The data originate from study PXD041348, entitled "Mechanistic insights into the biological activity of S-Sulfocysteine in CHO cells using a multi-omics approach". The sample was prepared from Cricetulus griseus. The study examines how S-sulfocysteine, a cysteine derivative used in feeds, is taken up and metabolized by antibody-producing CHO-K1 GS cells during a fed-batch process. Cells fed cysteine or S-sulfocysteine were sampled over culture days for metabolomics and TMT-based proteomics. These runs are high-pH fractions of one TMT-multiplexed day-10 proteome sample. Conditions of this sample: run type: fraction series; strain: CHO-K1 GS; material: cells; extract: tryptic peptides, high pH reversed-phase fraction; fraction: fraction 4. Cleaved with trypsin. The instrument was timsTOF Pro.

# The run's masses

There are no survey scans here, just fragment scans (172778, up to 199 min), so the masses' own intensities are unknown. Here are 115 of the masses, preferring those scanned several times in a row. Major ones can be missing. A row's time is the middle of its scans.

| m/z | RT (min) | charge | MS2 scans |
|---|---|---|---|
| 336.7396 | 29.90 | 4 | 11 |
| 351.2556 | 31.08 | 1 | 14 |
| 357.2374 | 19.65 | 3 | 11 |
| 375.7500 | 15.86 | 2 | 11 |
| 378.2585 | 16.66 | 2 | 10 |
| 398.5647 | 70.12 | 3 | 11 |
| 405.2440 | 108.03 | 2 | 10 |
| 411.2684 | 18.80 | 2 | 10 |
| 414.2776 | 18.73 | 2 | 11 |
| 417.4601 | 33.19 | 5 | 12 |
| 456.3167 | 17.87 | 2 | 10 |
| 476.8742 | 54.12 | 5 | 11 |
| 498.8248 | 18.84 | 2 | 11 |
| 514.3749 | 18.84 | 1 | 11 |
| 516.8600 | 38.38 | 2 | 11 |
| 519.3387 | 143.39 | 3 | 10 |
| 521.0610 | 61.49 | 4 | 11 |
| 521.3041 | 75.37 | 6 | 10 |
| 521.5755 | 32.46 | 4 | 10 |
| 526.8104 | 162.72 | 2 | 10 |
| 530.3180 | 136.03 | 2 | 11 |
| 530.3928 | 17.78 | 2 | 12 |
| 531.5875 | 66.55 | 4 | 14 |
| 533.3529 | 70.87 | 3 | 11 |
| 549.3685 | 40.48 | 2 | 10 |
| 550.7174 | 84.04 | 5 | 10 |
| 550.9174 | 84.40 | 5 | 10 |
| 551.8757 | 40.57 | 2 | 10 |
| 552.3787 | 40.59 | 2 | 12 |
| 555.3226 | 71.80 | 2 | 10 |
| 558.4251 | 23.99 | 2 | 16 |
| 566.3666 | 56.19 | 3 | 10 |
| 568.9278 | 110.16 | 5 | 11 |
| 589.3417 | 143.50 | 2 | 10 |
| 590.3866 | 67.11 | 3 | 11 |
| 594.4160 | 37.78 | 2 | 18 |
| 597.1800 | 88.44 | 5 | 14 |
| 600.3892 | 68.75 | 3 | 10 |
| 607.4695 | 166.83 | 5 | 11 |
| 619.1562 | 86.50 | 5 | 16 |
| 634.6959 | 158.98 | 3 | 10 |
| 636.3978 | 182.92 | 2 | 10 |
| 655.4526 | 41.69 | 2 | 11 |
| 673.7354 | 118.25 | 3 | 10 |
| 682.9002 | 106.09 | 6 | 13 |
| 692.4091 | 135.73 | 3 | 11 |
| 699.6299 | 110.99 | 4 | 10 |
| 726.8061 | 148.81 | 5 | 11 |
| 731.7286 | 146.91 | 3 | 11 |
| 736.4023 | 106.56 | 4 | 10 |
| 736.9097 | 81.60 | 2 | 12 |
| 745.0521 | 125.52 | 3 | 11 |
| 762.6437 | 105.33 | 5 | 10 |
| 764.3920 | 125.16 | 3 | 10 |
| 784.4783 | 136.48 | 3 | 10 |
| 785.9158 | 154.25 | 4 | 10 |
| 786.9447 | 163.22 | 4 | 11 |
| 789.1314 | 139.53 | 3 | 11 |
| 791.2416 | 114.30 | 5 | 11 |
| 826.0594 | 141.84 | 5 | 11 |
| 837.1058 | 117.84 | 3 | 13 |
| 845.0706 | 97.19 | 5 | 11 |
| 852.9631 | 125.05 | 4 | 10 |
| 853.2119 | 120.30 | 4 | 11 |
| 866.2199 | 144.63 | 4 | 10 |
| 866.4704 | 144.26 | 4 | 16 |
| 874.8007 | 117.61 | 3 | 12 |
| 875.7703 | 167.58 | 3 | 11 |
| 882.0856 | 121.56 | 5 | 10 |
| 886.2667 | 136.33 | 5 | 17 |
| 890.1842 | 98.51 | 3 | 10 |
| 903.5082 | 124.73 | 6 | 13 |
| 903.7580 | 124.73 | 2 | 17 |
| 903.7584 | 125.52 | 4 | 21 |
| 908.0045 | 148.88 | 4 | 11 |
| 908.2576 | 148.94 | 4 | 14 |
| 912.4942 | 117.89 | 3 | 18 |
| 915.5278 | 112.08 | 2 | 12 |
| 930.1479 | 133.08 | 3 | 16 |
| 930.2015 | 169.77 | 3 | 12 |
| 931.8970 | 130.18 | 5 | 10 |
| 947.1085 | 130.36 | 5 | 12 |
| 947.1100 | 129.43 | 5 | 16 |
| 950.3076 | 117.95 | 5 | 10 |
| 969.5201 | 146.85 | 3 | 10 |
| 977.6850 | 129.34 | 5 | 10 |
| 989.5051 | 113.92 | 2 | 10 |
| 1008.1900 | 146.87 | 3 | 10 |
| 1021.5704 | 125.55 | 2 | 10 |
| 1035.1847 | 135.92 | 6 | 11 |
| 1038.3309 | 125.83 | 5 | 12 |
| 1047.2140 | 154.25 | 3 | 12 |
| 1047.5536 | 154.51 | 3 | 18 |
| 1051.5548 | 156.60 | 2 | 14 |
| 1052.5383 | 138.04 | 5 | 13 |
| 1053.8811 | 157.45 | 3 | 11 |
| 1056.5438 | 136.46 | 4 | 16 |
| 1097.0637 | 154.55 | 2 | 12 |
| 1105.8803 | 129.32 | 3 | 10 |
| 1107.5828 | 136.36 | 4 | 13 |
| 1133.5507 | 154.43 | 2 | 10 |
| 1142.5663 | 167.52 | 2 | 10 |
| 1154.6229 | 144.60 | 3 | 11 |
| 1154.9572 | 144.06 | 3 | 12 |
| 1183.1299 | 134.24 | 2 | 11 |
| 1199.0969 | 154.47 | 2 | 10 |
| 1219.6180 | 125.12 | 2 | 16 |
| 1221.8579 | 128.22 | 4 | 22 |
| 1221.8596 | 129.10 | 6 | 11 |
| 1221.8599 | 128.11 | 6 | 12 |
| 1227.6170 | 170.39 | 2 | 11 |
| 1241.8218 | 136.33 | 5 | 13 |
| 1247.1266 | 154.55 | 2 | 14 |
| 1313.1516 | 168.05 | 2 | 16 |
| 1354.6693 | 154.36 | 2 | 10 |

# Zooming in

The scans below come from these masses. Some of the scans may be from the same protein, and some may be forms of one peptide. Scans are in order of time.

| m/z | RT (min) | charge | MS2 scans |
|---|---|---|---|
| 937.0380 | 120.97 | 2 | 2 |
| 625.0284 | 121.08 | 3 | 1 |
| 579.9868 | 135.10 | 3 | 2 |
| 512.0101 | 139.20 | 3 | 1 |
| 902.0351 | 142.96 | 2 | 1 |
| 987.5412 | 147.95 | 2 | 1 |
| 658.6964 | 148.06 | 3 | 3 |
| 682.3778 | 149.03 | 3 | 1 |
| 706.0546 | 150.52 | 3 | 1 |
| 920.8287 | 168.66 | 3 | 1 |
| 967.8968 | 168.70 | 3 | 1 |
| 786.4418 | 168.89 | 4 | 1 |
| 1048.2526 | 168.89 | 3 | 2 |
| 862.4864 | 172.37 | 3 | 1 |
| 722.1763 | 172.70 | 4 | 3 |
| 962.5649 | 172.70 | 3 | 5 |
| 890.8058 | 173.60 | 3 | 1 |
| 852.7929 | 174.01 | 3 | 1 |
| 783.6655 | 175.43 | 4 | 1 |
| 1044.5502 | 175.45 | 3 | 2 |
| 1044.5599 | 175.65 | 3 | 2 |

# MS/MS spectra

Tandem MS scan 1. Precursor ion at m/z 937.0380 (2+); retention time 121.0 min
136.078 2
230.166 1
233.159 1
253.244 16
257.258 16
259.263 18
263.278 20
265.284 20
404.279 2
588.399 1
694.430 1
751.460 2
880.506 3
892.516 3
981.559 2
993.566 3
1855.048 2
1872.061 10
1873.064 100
Top hit: [+304.2071]-VALYETPTGWK[+304.2071] - 90%
Annotation:
  136.078 imm Y
  404.279 b1
  588.399 b3
  694.430 y3
  751.460 b4
  880.506 b5
  892.516 y5
  981.559 b6
  993.566 y6
  1873.064 prec

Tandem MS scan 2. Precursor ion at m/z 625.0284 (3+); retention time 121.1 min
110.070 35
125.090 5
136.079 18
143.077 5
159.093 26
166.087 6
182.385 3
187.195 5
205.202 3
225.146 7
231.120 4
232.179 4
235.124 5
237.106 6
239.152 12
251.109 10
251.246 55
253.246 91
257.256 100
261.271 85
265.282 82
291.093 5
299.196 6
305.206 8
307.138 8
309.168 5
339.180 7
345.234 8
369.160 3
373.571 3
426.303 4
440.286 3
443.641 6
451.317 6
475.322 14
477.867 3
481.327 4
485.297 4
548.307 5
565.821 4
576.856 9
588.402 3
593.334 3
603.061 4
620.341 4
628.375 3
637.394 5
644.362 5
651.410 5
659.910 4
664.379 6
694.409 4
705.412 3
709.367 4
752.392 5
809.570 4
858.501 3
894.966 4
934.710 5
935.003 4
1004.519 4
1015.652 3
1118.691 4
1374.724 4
Top hit: [+304.2071]-VALYETPTGWK[+304.2071] - 90%
Annotation:
  159.093 imm W
  451.317 y1
  475.322 b2
  588.402 b3
  637.394 y2
  694.409 y3

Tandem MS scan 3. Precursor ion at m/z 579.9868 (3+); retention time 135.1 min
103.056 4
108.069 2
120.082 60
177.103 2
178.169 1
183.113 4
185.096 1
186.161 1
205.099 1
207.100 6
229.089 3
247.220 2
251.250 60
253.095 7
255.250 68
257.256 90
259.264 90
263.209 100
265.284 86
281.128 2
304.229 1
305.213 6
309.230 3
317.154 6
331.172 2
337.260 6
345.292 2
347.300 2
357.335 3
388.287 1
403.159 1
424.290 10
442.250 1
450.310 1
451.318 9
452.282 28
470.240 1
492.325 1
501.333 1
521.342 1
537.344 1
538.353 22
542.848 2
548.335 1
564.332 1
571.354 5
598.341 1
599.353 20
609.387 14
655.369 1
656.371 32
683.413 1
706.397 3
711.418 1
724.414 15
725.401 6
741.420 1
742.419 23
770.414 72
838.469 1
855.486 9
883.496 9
Top hit: [+304.2071]-FFGNLMDASK[+304.2071] - 99%
Annotation:
  120.082 imm F
  305.213 cleaved tag
  424.290 a1
  451.318 y1
  452.282 b1
  538.353 y2
  571.354 a2
  599.353 b2
  609.387 y3
  656.371 b3
  706.397 y4-H2O
  724.414 y4
  742.419 a4
  770.414 b4
  883.496 b5

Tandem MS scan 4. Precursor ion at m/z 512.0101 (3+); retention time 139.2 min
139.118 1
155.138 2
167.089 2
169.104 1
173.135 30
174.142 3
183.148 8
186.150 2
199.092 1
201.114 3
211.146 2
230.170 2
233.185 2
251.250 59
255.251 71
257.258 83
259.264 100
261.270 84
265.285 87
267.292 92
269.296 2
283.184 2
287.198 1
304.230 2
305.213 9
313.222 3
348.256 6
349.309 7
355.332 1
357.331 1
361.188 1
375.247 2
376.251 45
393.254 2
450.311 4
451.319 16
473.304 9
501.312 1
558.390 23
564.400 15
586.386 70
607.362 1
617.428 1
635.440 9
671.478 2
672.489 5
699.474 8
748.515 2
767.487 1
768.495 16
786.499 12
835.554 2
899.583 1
Top hit: [+304.2071]-APLISIALK[+304.2071] - 99%
Annotation:
  305.213 cleaved tag
  348.256 a1
  376.251 b1
  451.319 y1
  473.304 b2
  558.390 a3
  564.400 y2
  586.386 b3
  617.428 y3-H2O
  635.440 y3
  671.478 a4
  699.474 b4
  748.515 y4
  768.495 b5-H2O
  786.499 b5
  835.554 y5
  899.583 b6

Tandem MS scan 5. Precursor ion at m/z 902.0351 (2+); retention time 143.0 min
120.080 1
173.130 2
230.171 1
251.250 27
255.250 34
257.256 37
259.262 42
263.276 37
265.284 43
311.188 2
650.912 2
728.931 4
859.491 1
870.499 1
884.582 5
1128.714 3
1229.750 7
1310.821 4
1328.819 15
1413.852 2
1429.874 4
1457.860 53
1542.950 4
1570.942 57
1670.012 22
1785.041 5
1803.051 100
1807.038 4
Top hit: [+304.2071]-FK[+304.2071]PFTVEIVD - 99%
Annotation:
  120.080 imm F
  884.582 b2
  1229.750 b5
  1328.819 b6
  1429.874 a7
  1457.860 b7
  1542.950 a8
  1570.942 b8
  1670.012 b9
  1803.051 prec

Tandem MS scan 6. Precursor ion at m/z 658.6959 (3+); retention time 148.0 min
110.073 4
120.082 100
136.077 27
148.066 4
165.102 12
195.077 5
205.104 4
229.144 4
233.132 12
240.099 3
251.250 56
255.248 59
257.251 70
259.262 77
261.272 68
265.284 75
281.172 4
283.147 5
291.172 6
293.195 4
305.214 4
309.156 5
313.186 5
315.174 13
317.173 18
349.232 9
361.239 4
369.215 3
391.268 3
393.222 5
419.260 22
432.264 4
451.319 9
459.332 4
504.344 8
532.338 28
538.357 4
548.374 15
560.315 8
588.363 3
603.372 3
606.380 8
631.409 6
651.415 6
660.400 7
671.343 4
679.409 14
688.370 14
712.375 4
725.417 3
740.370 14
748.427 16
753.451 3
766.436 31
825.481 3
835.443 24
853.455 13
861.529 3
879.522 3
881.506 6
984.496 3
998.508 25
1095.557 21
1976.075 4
Top hit: [+304.2071]-NIFSIPYFQQTGVR - 99%
Annotation:
  120.082 imm F
  136.077 imm Y
  305.214 cleaved tag
  391.268 a1
  419.260 b1
  432.264 y4
  504.344 a2
  532.338 b2
  560.315 y5
  651.415 a3
  671.343 y6-NH3
  679.409 b3
  688.370 y6
  748.427 b4-H2O
  766.436 b4
  835.443 y7
  861.529 b5-H2O
  879.522 b5
  998.508 y8
  1095.557 y9

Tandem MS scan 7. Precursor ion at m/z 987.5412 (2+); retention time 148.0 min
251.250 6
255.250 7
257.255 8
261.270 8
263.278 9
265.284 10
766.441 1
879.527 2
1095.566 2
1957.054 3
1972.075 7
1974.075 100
Same neutral mass as scan 6, in a different charge state and at about the same time. Recurring here: that scan's b4, b5 and y9.
Top hit: [+304.2071]-NIFSIPYFQQTGVR - 60%
Annotation:
  766.441 b4
  879.527 b5
  1095.566 y9
  1974.075 prec

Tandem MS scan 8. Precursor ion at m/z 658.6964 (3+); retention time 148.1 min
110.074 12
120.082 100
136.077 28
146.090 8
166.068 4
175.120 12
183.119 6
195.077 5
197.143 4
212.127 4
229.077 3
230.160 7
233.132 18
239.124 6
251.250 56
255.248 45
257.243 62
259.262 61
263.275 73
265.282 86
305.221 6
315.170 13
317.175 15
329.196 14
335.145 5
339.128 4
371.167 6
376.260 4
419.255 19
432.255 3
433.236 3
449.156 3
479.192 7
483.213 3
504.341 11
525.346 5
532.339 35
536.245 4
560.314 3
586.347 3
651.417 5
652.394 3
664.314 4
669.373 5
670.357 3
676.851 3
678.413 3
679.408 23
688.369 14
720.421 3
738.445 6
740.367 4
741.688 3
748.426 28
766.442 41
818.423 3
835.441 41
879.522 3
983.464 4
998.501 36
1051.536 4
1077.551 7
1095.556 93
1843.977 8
Same precursor as scan 6 and at about the same time. The peaks in common include scan 6's b4, b5, y4, y5, y6, y7, y8 and y9.
Top hit: [+304.2071]-NIFSIPYFQQTGVR - 99%
Annotation:
  120.082 imm F
  136.077 imm Y
  175.120 y1
  419.255 b1
  432.255 y4
  504.341 a2
  532.339 b2
  536.245 int PYFQ
  560.314 y5
  651.417 a3
  670.357 y6-H2O
  679.408 b3
  688.369 y6
  738.445 a4
  748.426 b4-H2O
  766.442 b4
  835.441 y7
  879.522 b5
  998.501 y8
  1077.551 y9-H2O
  1095.556 y9

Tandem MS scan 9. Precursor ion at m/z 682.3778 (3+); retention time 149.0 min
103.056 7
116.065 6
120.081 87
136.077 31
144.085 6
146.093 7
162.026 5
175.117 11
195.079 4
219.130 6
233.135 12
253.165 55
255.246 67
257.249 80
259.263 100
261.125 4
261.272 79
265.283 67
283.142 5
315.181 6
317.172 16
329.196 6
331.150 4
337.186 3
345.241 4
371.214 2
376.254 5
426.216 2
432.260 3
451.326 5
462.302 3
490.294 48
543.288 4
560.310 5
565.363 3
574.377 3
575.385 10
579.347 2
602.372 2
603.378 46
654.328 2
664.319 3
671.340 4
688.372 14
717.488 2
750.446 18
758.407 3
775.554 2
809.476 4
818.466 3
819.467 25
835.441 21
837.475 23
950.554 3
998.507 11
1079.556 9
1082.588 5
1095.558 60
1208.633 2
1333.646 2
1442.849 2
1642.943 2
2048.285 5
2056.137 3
Against scan 8, the neutral mass is about 71.04 Da heavier. Shared peaks include that scan's y1, y4, y5, y6, y7, y8 and y9. Moved by the same mass: scan 8's b1 to 490.294 (b2 here), b2 to 603.378 (b3 here), b3 to 750.446 (b4 here), b4 to 837.475 (b5 here), b5 to 950.554 (b6 here).
Top hit: [+304.2071]-ANIFSIPYFQQTGVR - 99%
Annotation:
  120.081 imm F
  136.077 imm Y
  175.117 y1
  261.125 int PY
  376.254 b1
  432.260 y4
  462.302 a2
  490.294 b2
  543.288 y5-NH3
  560.310 y5
  575.385 a3
  603.378 b3
  671.340 y6-NH3
  688.372 y6
  750.446 b4
  819.467 b5-H2O
  835.441 y7
  837.475 b5
  950.554 b6
  998.507 y8
  1095.558 y9
  1208.633 y10

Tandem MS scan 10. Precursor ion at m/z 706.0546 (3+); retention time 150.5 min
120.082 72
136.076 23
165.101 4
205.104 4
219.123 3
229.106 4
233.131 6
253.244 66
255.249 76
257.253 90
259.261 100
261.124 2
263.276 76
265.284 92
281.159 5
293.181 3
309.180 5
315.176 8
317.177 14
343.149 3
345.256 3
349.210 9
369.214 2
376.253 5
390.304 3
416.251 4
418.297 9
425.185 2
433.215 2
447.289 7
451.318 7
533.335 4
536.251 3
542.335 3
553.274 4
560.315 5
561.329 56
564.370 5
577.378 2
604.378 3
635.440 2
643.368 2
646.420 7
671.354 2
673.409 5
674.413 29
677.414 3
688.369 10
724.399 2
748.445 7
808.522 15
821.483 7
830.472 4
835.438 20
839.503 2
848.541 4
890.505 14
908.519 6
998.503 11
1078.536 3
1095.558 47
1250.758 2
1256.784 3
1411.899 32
Against scan 9, this peptide measures about 71.03 Da heavier. The peaks in common include scan 9's b1, y5, y6, y7, y8 and y9. Moved by the same mass: scan 9's b2 to 561.329 (b3 here), b3 to 674.413 (b4 here), b4 to 821.483 (b5 here), b5 to 908.519 (b6 here).
Top hit: [+304.2071]-AANIFSIPYFQQTGVR - 99%
Annotation:
  120.082 imm F
  136.076 imm Y
  376.253 b1
  447.289 b2
  533.335 a3
  536.251 int PYFQ
  560.315 y5
  561.329 b3
  646.420 a4
  671.354 y6-NH3
  674.413 b4
  688.369 y6
  821.483 b5
  835.438 y7
  890.505 b6-H2O
  908.519 b6
  998.503 y8
  1078.536 y9-NH3
  1095.558 y9

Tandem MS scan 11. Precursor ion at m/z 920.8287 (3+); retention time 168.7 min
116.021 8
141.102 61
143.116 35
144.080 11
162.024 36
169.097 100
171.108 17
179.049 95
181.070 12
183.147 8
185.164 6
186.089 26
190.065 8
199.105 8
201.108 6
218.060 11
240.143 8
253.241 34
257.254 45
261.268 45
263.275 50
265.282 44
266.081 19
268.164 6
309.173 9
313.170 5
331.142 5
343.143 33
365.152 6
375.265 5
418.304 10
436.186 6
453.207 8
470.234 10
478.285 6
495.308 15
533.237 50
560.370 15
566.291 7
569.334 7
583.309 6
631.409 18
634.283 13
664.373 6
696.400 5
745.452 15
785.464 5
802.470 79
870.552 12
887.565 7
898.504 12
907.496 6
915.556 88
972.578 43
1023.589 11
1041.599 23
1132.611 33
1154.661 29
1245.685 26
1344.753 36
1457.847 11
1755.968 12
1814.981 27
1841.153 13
Top hit: [+304.2071]-IAAANGIGC[+57.0215]LVIGQNGILSTPAVSC[+57.0215] - 99%
Annotation:
  179.049 y1
  266.081 y2
  268.164 int PAV
  331.142 int IGC[+57.0215]
  365.152 y3
  418.304 b1
  436.186 y4
  533.237 y5
  560.370 b3
  631.409 b4
  634.283 y6
  745.452 b5
  802.470 b6
  887.565 a7
  915.556 b7
  972.578 b8
  1132.611 b9
  1245.685 b10
  1344.753 b11
  1457.847 b12

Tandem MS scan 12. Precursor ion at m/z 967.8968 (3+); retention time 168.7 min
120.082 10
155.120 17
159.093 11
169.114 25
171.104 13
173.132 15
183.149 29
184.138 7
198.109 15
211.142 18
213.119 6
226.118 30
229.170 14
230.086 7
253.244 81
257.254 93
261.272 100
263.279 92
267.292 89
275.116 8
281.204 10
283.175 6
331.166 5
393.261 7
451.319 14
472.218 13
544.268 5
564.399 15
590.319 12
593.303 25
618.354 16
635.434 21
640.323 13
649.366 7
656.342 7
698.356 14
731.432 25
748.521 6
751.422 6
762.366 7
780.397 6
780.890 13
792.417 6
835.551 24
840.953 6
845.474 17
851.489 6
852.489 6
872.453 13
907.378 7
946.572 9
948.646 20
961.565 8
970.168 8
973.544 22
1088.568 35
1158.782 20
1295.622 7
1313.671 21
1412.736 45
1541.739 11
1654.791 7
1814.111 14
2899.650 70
Against scan 4, the neutral mass is about 1367.66 Da heavier. The peaks in common include scan 4's y1, y2, y3, y4 and y5.
Top hit: [+304.2071]-GAANINQDPQVM[+15.9949]LAPLISIALK[+304.2071] - 99%
Annotation:
  451.319 y1
  472.218 int PQVM[+15.9949]
  564.399 y2
  618.354 b4
  635.434 y3
  656.342 int PQVM[+15.9949]LA
  731.432 b5
  748.521 y4
  835.551 y5
  845.474 b6
  948.646 y6
  973.544 b7
  1088.568 b8
  1158.782 y8
  1313.671 b10
  1412.736 b11
  1814.111 y14

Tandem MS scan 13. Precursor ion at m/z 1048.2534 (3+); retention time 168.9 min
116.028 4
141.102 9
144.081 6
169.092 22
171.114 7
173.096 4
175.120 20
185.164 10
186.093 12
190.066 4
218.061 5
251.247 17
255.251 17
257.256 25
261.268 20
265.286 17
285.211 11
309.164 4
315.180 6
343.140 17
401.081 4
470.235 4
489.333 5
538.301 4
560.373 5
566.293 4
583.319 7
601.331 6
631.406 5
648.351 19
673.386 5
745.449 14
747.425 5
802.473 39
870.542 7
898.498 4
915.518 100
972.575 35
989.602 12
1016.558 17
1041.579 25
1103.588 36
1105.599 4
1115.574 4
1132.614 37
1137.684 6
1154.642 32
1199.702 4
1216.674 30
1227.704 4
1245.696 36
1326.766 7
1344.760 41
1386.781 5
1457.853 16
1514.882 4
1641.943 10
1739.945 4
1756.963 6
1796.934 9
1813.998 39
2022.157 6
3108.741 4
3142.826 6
Compared with scan 11, this peptide measures about 382.27 Da heavier. Shared peaks include scan 11's b4, b5, b6, b8, b9, b10, b11 and b12. Shifted by that mass: scan 11's y2 to 648.351 (y5 here), y3 to 747.425 (y6 here), y5 to 915.518 (y8 here), y6 to 1016.558 (y9 here).
Top hit: [+304.2071]-IAAANGIGC[+57.0215]LVIGQNGILSTPAVSC[+57.0215]IIR - 99%
Annotation:
  171.114 int GI
  175.120 y1
  190.066 int GC[+57.0215]-CO
  218.061 int GC[+57.0215]
  489.333 b2
  560.373 b3
  631.406 b4
  648.351 y5
  745.449 b5
  747.425 y6
  802.473 b6
  898.498 y8-NH3
  915.518 y8
  972.575 b8
  1016.558 y9
  1103.588 y10
  1105.599 y21-H2O^2
  1115.574 b9-NH3
  1132.614 b9
  1216.674 y11
  1227.704 b10-H2O
  1245.696 b10
  1326.766 b11-H2O
  1344.760 b11
  1386.781 y13
  1457.853 b12
  1514.882 b13
  1739.945 b15-NH3
  1756.963 b15
  1796.934 b16-NH3
  1813.998 b16
  2022.157 b18-H2O

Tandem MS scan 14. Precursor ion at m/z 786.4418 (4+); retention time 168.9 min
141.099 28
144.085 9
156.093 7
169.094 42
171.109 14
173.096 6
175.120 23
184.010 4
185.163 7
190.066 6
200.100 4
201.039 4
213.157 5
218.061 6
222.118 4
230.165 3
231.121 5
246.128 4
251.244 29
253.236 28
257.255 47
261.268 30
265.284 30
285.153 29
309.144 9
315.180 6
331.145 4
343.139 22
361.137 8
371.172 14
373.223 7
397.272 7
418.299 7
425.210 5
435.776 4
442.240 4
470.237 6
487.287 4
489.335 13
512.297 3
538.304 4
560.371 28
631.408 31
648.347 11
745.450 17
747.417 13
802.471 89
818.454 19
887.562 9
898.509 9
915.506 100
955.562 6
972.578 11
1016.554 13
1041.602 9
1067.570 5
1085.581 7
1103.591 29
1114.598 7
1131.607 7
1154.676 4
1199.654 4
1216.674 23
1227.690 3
Same neutral mass as scan 13, in a different charge state and at about the same time. The peaks in common include that scan's b8, y1, y5, y6, y8, y9, y10 and y11.
Top hit: [+304.2071]-IAAANGIGC[+57.0215]LVIGQNGILSTPAVSC[+57.0215]IIR - 99%
Annotation:
  175.120 y1
  190.066 int GC[+57.0215]-CO
  218.061 int GC[+57.0215]
  285.153 int NGI
  331.145 int IGC[+57.0215]
  418.299 b1
  489.335 b2
  560.371 b3
  631.408 b4
  648.347 y5
  745.450 b5
  747.417 y6
  802.471 b6
  818.454 y7
  915.506 y8
  972.578 b8
  1016.554 y9
  1085.581 y10-H2O
  1103.591 y10
  1114.598 y21^2
  1199.654 y23^2
  1216.674 y11
  1227.690 b10-H2O

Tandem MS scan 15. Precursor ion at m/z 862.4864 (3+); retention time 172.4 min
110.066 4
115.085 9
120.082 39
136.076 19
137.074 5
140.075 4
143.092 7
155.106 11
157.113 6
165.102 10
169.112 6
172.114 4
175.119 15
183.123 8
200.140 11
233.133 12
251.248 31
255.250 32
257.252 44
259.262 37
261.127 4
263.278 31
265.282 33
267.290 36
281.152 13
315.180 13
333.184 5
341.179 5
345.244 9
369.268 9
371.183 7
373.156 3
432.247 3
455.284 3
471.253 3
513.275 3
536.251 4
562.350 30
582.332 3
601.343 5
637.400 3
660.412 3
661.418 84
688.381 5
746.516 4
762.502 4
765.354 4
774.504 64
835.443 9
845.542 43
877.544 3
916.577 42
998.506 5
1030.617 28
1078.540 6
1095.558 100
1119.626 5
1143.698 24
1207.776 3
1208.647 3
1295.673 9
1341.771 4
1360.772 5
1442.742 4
Against scan 10, this peptide measures about 469.30 Da heavier. Shared peaks include that scan's y7, y8 and y9. Moved by the same mass: that scan's b1 to 845.542 (b6 here), b2 to 916.577 (b7 here), b3 to 1030.617 (b8 here), b4 to 1143.698 (b9 here).
Top hit: [+304.2071]-SVAVIAANIFSIPYFQQTGVR - 99%
Annotation:
  120.082 imm F
  136.076 imm Y
  175.119 y1
  536.251 int PYFQ
  562.350 b3
  661.418 b4
  765.354 int PYFQQT
  774.504 b5
  835.443 y7
  845.542 b6
  916.577 b7
  998.506 y8
  1030.617 b8
  1078.540 y9-NH3
  1095.558 y9
  1143.698 b9
  1208.647 y10
  1295.673 y11
  1360.772 b11-NH3
  1442.742 y12

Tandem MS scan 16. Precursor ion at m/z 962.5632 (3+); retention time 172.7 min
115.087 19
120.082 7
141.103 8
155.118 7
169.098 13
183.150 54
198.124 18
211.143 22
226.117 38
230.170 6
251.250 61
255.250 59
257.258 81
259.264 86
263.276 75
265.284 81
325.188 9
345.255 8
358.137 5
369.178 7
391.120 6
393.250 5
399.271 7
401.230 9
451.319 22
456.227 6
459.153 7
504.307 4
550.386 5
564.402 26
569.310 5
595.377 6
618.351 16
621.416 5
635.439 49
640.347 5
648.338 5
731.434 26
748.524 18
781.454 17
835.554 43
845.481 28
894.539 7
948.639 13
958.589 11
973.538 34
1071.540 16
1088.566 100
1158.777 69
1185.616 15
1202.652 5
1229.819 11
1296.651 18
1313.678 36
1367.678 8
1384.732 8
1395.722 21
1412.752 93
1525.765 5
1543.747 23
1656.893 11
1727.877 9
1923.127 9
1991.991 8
Relative to scan 12, this peptide measures about 16.00 Da lighter. Recurring here: scan 12's b11, y1, y2, y3, y4, y5, y6 and y8.
Top hit: [+304.2071]-GAANINQDPQVMLAPLISIALK[+304.2071] - 99%
Annotation:
  141.103 int AP-CO
  169.098 int AP
  183.150 int PL-CO
  198.124 int PQ-CO
  211.143 int PL
  226.117 int PQ
  325.188 int PQV
  358.137 int NQD
  451.319 y1
  456.227 int PQVM
  504.307 b3
  564.402 y2
  569.310 int PQVML
  595.377 int PLISIA
  618.351 b4
  635.439 y3
  640.347 int PQVMLA
  731.434 b5
  748.524 y4
  835.554 y5
  845.481 b6
  948.639 y6
  973.538 b7
  1071.540 b8-NH3
  1088.566 b8
  1158.777 y8
  1185.616 b9
  1229.819 y9
  1296.651 b10-NH3
  1313.678 b10
  1395.722 b11-NH3
  1412.752 b11
  1525.765 b12-H2O

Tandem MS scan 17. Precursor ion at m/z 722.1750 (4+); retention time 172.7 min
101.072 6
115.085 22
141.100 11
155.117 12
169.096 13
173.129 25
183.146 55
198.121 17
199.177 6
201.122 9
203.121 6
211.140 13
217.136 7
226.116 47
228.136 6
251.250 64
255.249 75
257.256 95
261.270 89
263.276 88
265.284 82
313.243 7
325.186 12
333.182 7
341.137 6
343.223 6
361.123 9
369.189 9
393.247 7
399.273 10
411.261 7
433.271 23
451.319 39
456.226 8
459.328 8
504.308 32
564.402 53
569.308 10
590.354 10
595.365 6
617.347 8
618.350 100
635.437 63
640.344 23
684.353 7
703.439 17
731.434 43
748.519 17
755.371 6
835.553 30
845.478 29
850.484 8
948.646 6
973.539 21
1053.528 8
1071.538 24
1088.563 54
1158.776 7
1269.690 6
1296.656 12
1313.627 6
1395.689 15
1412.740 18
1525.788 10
The same neutral mass as scan 16, in a different charge state and at about the same time. Recurring here: scan 16's b11, y1, y2, y3, y4, y5, y6 and y8.
Top hit: [+304.2071]-GAANINQDPQVMLAPLISIALK[+304.2071] - 99%
Annotation:
  101.072 imm Q
  325.186 int PQV
  411.261 int PLIS
  433.271 b2
  451.319 y1
  456.226 int PQVM
  504.308 b3
  564.402 y2
  569.308 int PQVML
  590.354 a4
  618.350 b4
  635.437 y3
  640.344 int PQVMLA
  703.439 a5
  731.434 b5
  748.519 y4
  835.553 y5
  845.478 b6
  948.646 y6
  973.539 b7
  1071.538 b8-NH3
  1088.563 b8
  1158.776 y8
  1296.656 b10-NH3
  1412.740 b11

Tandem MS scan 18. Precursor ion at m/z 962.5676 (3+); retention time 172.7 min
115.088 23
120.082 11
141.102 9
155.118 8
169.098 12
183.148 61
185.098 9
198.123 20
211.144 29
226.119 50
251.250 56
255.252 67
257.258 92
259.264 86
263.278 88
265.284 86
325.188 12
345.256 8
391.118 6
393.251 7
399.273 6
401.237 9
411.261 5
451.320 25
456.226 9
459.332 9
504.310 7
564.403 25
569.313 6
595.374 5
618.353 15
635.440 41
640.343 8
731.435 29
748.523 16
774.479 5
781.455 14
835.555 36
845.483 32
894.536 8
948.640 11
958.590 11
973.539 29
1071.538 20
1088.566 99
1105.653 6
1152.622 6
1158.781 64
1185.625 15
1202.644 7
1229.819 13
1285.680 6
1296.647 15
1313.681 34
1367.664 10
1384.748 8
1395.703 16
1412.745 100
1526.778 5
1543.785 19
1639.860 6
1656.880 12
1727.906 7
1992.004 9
The same neutral mass as scan 17, at another charge and at about the same time. The peaks in common include scan 17's b11, y1, y2, y3, y4, y5, y6 and y8.
Top hit: [+304.2071]-GAANINQDPQVMLAPLISIALK[+304.2071] - 99%
Annotation:
  141.102 int AP-CO
  169.098 int AP
  183.148 int PL-CO
  198.123 int PQ-CO
  211.144 int PL
  226.119 int PQ
  325.188 int PQV
  411.261 int PLIS
  451.320 y1
  456.226 int PQVM
  504.310 b3
  564.403 y2
  569.313 int PQVML
  618.353 b4
  635.440 y3
  731.435 b5
  748.523 y4
  835.555 y5
  845.483 b6
  948.640 y6
  973.539 b7
  1071.538 b8-NH3
  1088.566 b8
  1158.781 y8
  1185.625 b9
  1229.819 y9
  1285.680 a10
  1296.647 b10-NH3
  1313.681 b10
  1384.748 a11
  1412.745 b11
  1543.785 b12
  1639.860 b13-NH3
  1656.880 b13
  1727.906 b14

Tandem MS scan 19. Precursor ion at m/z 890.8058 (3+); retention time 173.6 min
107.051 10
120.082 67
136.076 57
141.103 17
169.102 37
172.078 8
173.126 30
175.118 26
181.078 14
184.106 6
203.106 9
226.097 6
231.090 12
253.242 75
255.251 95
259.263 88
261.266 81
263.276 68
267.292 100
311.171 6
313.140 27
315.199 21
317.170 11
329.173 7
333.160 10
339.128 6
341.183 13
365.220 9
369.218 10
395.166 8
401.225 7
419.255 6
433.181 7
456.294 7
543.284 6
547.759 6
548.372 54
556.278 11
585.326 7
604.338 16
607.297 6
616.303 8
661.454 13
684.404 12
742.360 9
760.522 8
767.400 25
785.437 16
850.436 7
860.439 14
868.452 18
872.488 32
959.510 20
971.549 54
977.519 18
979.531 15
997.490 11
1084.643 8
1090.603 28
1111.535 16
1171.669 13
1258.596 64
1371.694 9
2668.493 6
Top hit: [+304.2071]-NANYTENFIQSIVSTVEPALR - 99%
Annotation:
  120.082 imm F
  136.076 imm Y
  175.118 y1
  419.255 b1
  456.294 y4
  585.326 y5
  604.338 b3
  684.404 y6
  767.400 b4
  785.437 y7
  850.436 b5-H2O
  868.452 b5
  872.488 y8
  971.549 y9
  997.490 b6
  1084.643 y10
  1111.535 b7
  1171.669 y11
  1258.596 b8
  1371.694 b9

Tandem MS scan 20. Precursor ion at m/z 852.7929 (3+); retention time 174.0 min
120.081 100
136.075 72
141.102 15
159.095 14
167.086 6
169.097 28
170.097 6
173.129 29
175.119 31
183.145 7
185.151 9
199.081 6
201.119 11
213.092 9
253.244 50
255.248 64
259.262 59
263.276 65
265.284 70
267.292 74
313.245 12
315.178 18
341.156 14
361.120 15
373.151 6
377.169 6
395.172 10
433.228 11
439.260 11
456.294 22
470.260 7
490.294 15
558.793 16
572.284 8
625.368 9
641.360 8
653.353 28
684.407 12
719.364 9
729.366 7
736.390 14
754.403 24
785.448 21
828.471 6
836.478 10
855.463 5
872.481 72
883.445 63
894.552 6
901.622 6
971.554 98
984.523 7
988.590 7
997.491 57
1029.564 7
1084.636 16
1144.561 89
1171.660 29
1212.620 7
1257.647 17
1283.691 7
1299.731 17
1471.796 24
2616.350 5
Against scan 19, this peptide measures about 114.04 Da lighter. Shared peaks include scan 19's y1, y4, y6, y7, y8, y9, y10 and y11. Shifted by that mass: that scan's b3 to 490.294 (b2 here), b4 to 653.353 (b3 here), b5 to 754.403 (b4 here), b6 to 883.445 (b5 here), b7 to 997.491 (b6 here).
Top hit: [+304.2071]-ANYTENFIQSIVSTVEPALR - 99%
Annotation:
  120.081 imm F
  136.075 imm Y
  141.102 int PA-CO
  169.097 int PA
  175.119 y1
  439.260 y4-NH3
  456.294 y4
  490.294 b2
  625.368 a3
  641.360 y12-H2O^2
  653.353 b3
  684.407 y6
  736.390 b4-H2O
  754.403 b4
  785.448 y7
  828.471 y15-H2O^2
  855.463 y8-NH3
  872.481 y8
  883.445 b5
  971.554 y9
  997.491 b6
  1084.636 y10
  1144.561 b7
  1171.660 y11
  1257.647 b8
  1299.731 y12

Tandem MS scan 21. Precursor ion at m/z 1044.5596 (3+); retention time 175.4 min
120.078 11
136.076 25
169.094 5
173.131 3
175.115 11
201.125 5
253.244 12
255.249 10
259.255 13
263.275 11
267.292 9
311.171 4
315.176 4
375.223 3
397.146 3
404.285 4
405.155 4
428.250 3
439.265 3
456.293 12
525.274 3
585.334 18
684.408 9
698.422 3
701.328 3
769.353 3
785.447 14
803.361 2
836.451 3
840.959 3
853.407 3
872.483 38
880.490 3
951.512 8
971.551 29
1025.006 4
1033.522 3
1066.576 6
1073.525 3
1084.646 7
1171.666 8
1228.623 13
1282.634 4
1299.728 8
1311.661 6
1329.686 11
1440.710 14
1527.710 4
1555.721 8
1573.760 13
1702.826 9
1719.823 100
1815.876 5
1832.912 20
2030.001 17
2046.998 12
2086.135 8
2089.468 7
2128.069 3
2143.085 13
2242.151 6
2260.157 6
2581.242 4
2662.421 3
Relative to scan 19, this peptide measures about 461.26 Da heavier. Recurring here: that scan's y4, y5, y6, y7, y8, y9, y10 and y11. Moved by the same mass: that scan's b5 to 1329.686 (b9 here), b8 to 1719.823 (b12 here).
Top hit: [+304.2071]-VFQSNANYTENFIQSIVSTVEPALR - 90%
Annotation:
  120.078 imm F
  136.076 imm Y
  201.125 int SI
  404.285 b1
  428.250 int QSIV
  439.265 y4-NH3
  456.293 y4
  585.334 y5
  684.408 y6
  785.447 y7
  872.483 y8
  880.490 b5
  951.512 b6
  971.551 y9
  1084.646 y10
  1171.666 y11
  1228.623 b8
  1282.634 y23-NH3^2
  1299.728 y12
  1311.661 b9-H2O
  1329.686 b9
  1440.710 b10-H2O
  1555.721 b11-NH3
  1702.826 b12-NH3
  1719.823 b12
  1815.876 b13-NH3
  1832.912 b13
  2030.001 b15-H2O
  2143.085 b16-H2O
  2242.151 b17-H2O
  2260.157 b17
  2581.242 y23

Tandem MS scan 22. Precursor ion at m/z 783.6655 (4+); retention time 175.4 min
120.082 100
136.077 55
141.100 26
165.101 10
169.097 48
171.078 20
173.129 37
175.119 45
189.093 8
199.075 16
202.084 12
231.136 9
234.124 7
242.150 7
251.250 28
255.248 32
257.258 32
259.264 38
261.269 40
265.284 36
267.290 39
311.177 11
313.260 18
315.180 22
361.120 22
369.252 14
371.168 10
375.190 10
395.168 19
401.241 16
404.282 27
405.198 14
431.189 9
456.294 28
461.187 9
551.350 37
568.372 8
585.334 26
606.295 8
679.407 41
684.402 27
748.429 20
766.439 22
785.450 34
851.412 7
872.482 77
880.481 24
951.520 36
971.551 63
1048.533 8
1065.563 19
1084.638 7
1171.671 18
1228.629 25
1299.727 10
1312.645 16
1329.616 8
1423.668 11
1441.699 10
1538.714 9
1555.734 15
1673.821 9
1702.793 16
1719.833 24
The same neutral mass as scan 21, in a different charge state and at about the same time. The peaks in common include that scan's y5, y6, y7, y8, y9, y10, y11 and y12.
Top hit: [+304.2071]-VFQSNANYTENFIQSIVSTVEPALR - 99%
Annotation:
  120.082 imm F
  136.077 imm Y
  169.097 int PA
  175.119 y1
  202.084 int SN
  242.150 int IQ
  401.241 int IVST
  404.282 b1
  456.294 y4
  551.350 b2
  585.334 y5
  679.407 b3
  684.402 y6
  748.429 b4-H2O
  766.439 b4
  785.450 y7
  872.482 y8
  880.481 b5
  951.520 b6
  971.551 y9
  1048.533 b7-NH3
  1065.563 b7
  1084.638 y10
  1171.671 y11
  1228.629 b8
  1299.727 y12
  1312.645 b9-NH3
  1441.699 b10-NH3
  1555.734 b11-NH3
  1702.793 b12-NH3
  1719.833 b12

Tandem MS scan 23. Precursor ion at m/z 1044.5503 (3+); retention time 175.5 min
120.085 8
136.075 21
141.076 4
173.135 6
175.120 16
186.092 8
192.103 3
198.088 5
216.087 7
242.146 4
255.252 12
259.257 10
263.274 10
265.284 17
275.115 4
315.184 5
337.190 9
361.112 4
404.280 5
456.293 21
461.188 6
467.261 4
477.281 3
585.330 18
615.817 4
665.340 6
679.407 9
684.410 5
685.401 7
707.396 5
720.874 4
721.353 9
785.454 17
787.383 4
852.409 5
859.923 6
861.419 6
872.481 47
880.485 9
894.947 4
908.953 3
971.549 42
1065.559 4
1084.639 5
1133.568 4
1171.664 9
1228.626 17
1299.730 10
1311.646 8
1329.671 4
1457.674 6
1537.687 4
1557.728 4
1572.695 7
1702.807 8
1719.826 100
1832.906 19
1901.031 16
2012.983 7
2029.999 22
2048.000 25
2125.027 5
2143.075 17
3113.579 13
The same neutral mass as scan 22, at another charge and at about the same time. The peaks in common include that scan's y5, y6, y7, y8, y9, y10, y11 and y12.
Top hit: [+304.2071]-VFQSNANYTENFIQSIVSTVEPALR - 99%
Annotation:
  136.075 imm Y
  175.120 y1
  404.280 b1
  456.293 y4
  477.281 y9-H2O^2
  585.330 y5
  679.407 b3
  684.410 y6
  785.454 y7
  872.481 y8
  880.485 b5
  971.549 y9
  1065.559 b7
  1084.639 y10
  1171.664 y11
  1228.626 b8
  1299.730 y12
  1311.646 b9-H2O
  1329.671 b9
  1702.807 b12-NH3
  1719.826 b12
  1832.906 b13
  2029.999 b15-H2O
  2048.000 b15
  2143.075 b16-H2O

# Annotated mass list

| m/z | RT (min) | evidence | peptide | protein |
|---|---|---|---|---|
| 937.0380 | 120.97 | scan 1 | [+304.2071]-VALYETPTGWK[+304.2071] | Pgm1 |
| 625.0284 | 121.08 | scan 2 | [+304.2071]-VALYETPTGWK[+304.2071] | Pgm1 |
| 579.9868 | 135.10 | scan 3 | [+304.2071]-FFGNLMDASK[+304.2071] | Pgm1 |
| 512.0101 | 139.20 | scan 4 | [+304.2071]-APLISIALK[+304.2071] | Pgm1 |
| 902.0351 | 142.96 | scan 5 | [+304.2071]-FK[+304.2071]PFTVEIVD | Pgm1 |
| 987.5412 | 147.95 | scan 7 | [+304.2071]-NIFSIPYFQQTGVR (uncertain) | Pgm1, if the peptide is right |
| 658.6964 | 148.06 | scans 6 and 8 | [+304.2071]-NIFSIPYFQQTGVR | Pgm1 |
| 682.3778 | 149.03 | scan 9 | [+304.2071]-ANIFSIPYFQQTGVR | Pgm1 |
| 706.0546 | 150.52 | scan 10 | [+304.2071]-AANIFSIPYFQQTGVR | Pgm1 |
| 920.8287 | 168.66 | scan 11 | [+304.2071]-IAAANGIGC[+57.0215]LVIGQNGILSTPAVSC[+57.0215] | Pgm1 |
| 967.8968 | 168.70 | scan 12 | [+304.2071]-GAANINQDPQVM[+15.9949]LAPLISIALK[+304.2071] | Pgm1 |
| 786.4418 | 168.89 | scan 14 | [+304.2071]-IAAANGIGC[+57.0215]LVIGQNGILSTPAVSC[+57.0215]IIR | Pgm1 |
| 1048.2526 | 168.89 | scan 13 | [+304.2071]-IAAANGIGC[+57.0215]LVIGQNGILSTPAVSC[+57.0215]IIR | Pgm1 |
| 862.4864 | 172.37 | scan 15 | [+304.2071]-SVAVIAANIFSIPYFQQTGVR | Pgm1 |
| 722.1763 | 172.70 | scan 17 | [+304.2071]-GAANINQDPQVMLAPLISIALK[+304.2071] | Pgm1 |
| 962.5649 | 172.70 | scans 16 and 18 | [+304.2071]-GAANINQDPQVMLAPLISIALK[+304.2071] | Pgm1 |
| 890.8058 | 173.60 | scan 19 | [+304.2071]-NANYTENFIQSIVSTVEPALR | Pgm1 |
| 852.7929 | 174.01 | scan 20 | [+304.2071]-ANYTENFIQSIVSTVEPALR | Pgm1 |
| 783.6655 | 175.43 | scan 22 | [+304.2071]-VFQSNANYTENFIQSIVSTVEPALR | Pgm1 |
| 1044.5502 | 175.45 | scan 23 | [+304.2071]-VFQSNANYTENFIQSIVSTVEPALR | Pgm1 |
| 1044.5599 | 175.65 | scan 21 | [+304.2071]-VFQSNANYTENFIQSIVSTVEPALR | Pgm1 |

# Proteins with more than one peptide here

- Scans 1, 2, 3, 4, 5, 6, 8, 9, 10, 11, 12, 13, 14, 15, 16, 17, 18, 19, 20, 21, 22 and 23: 14 peptides of Phosphoglucomutase-1 (Pgm1, A0A8C2N9R4). These scans cover residues 28-52, 77-104, 181-190, 309-329, 350-370 and 524-545 of its 562 residues. Scan 7 may belong here too.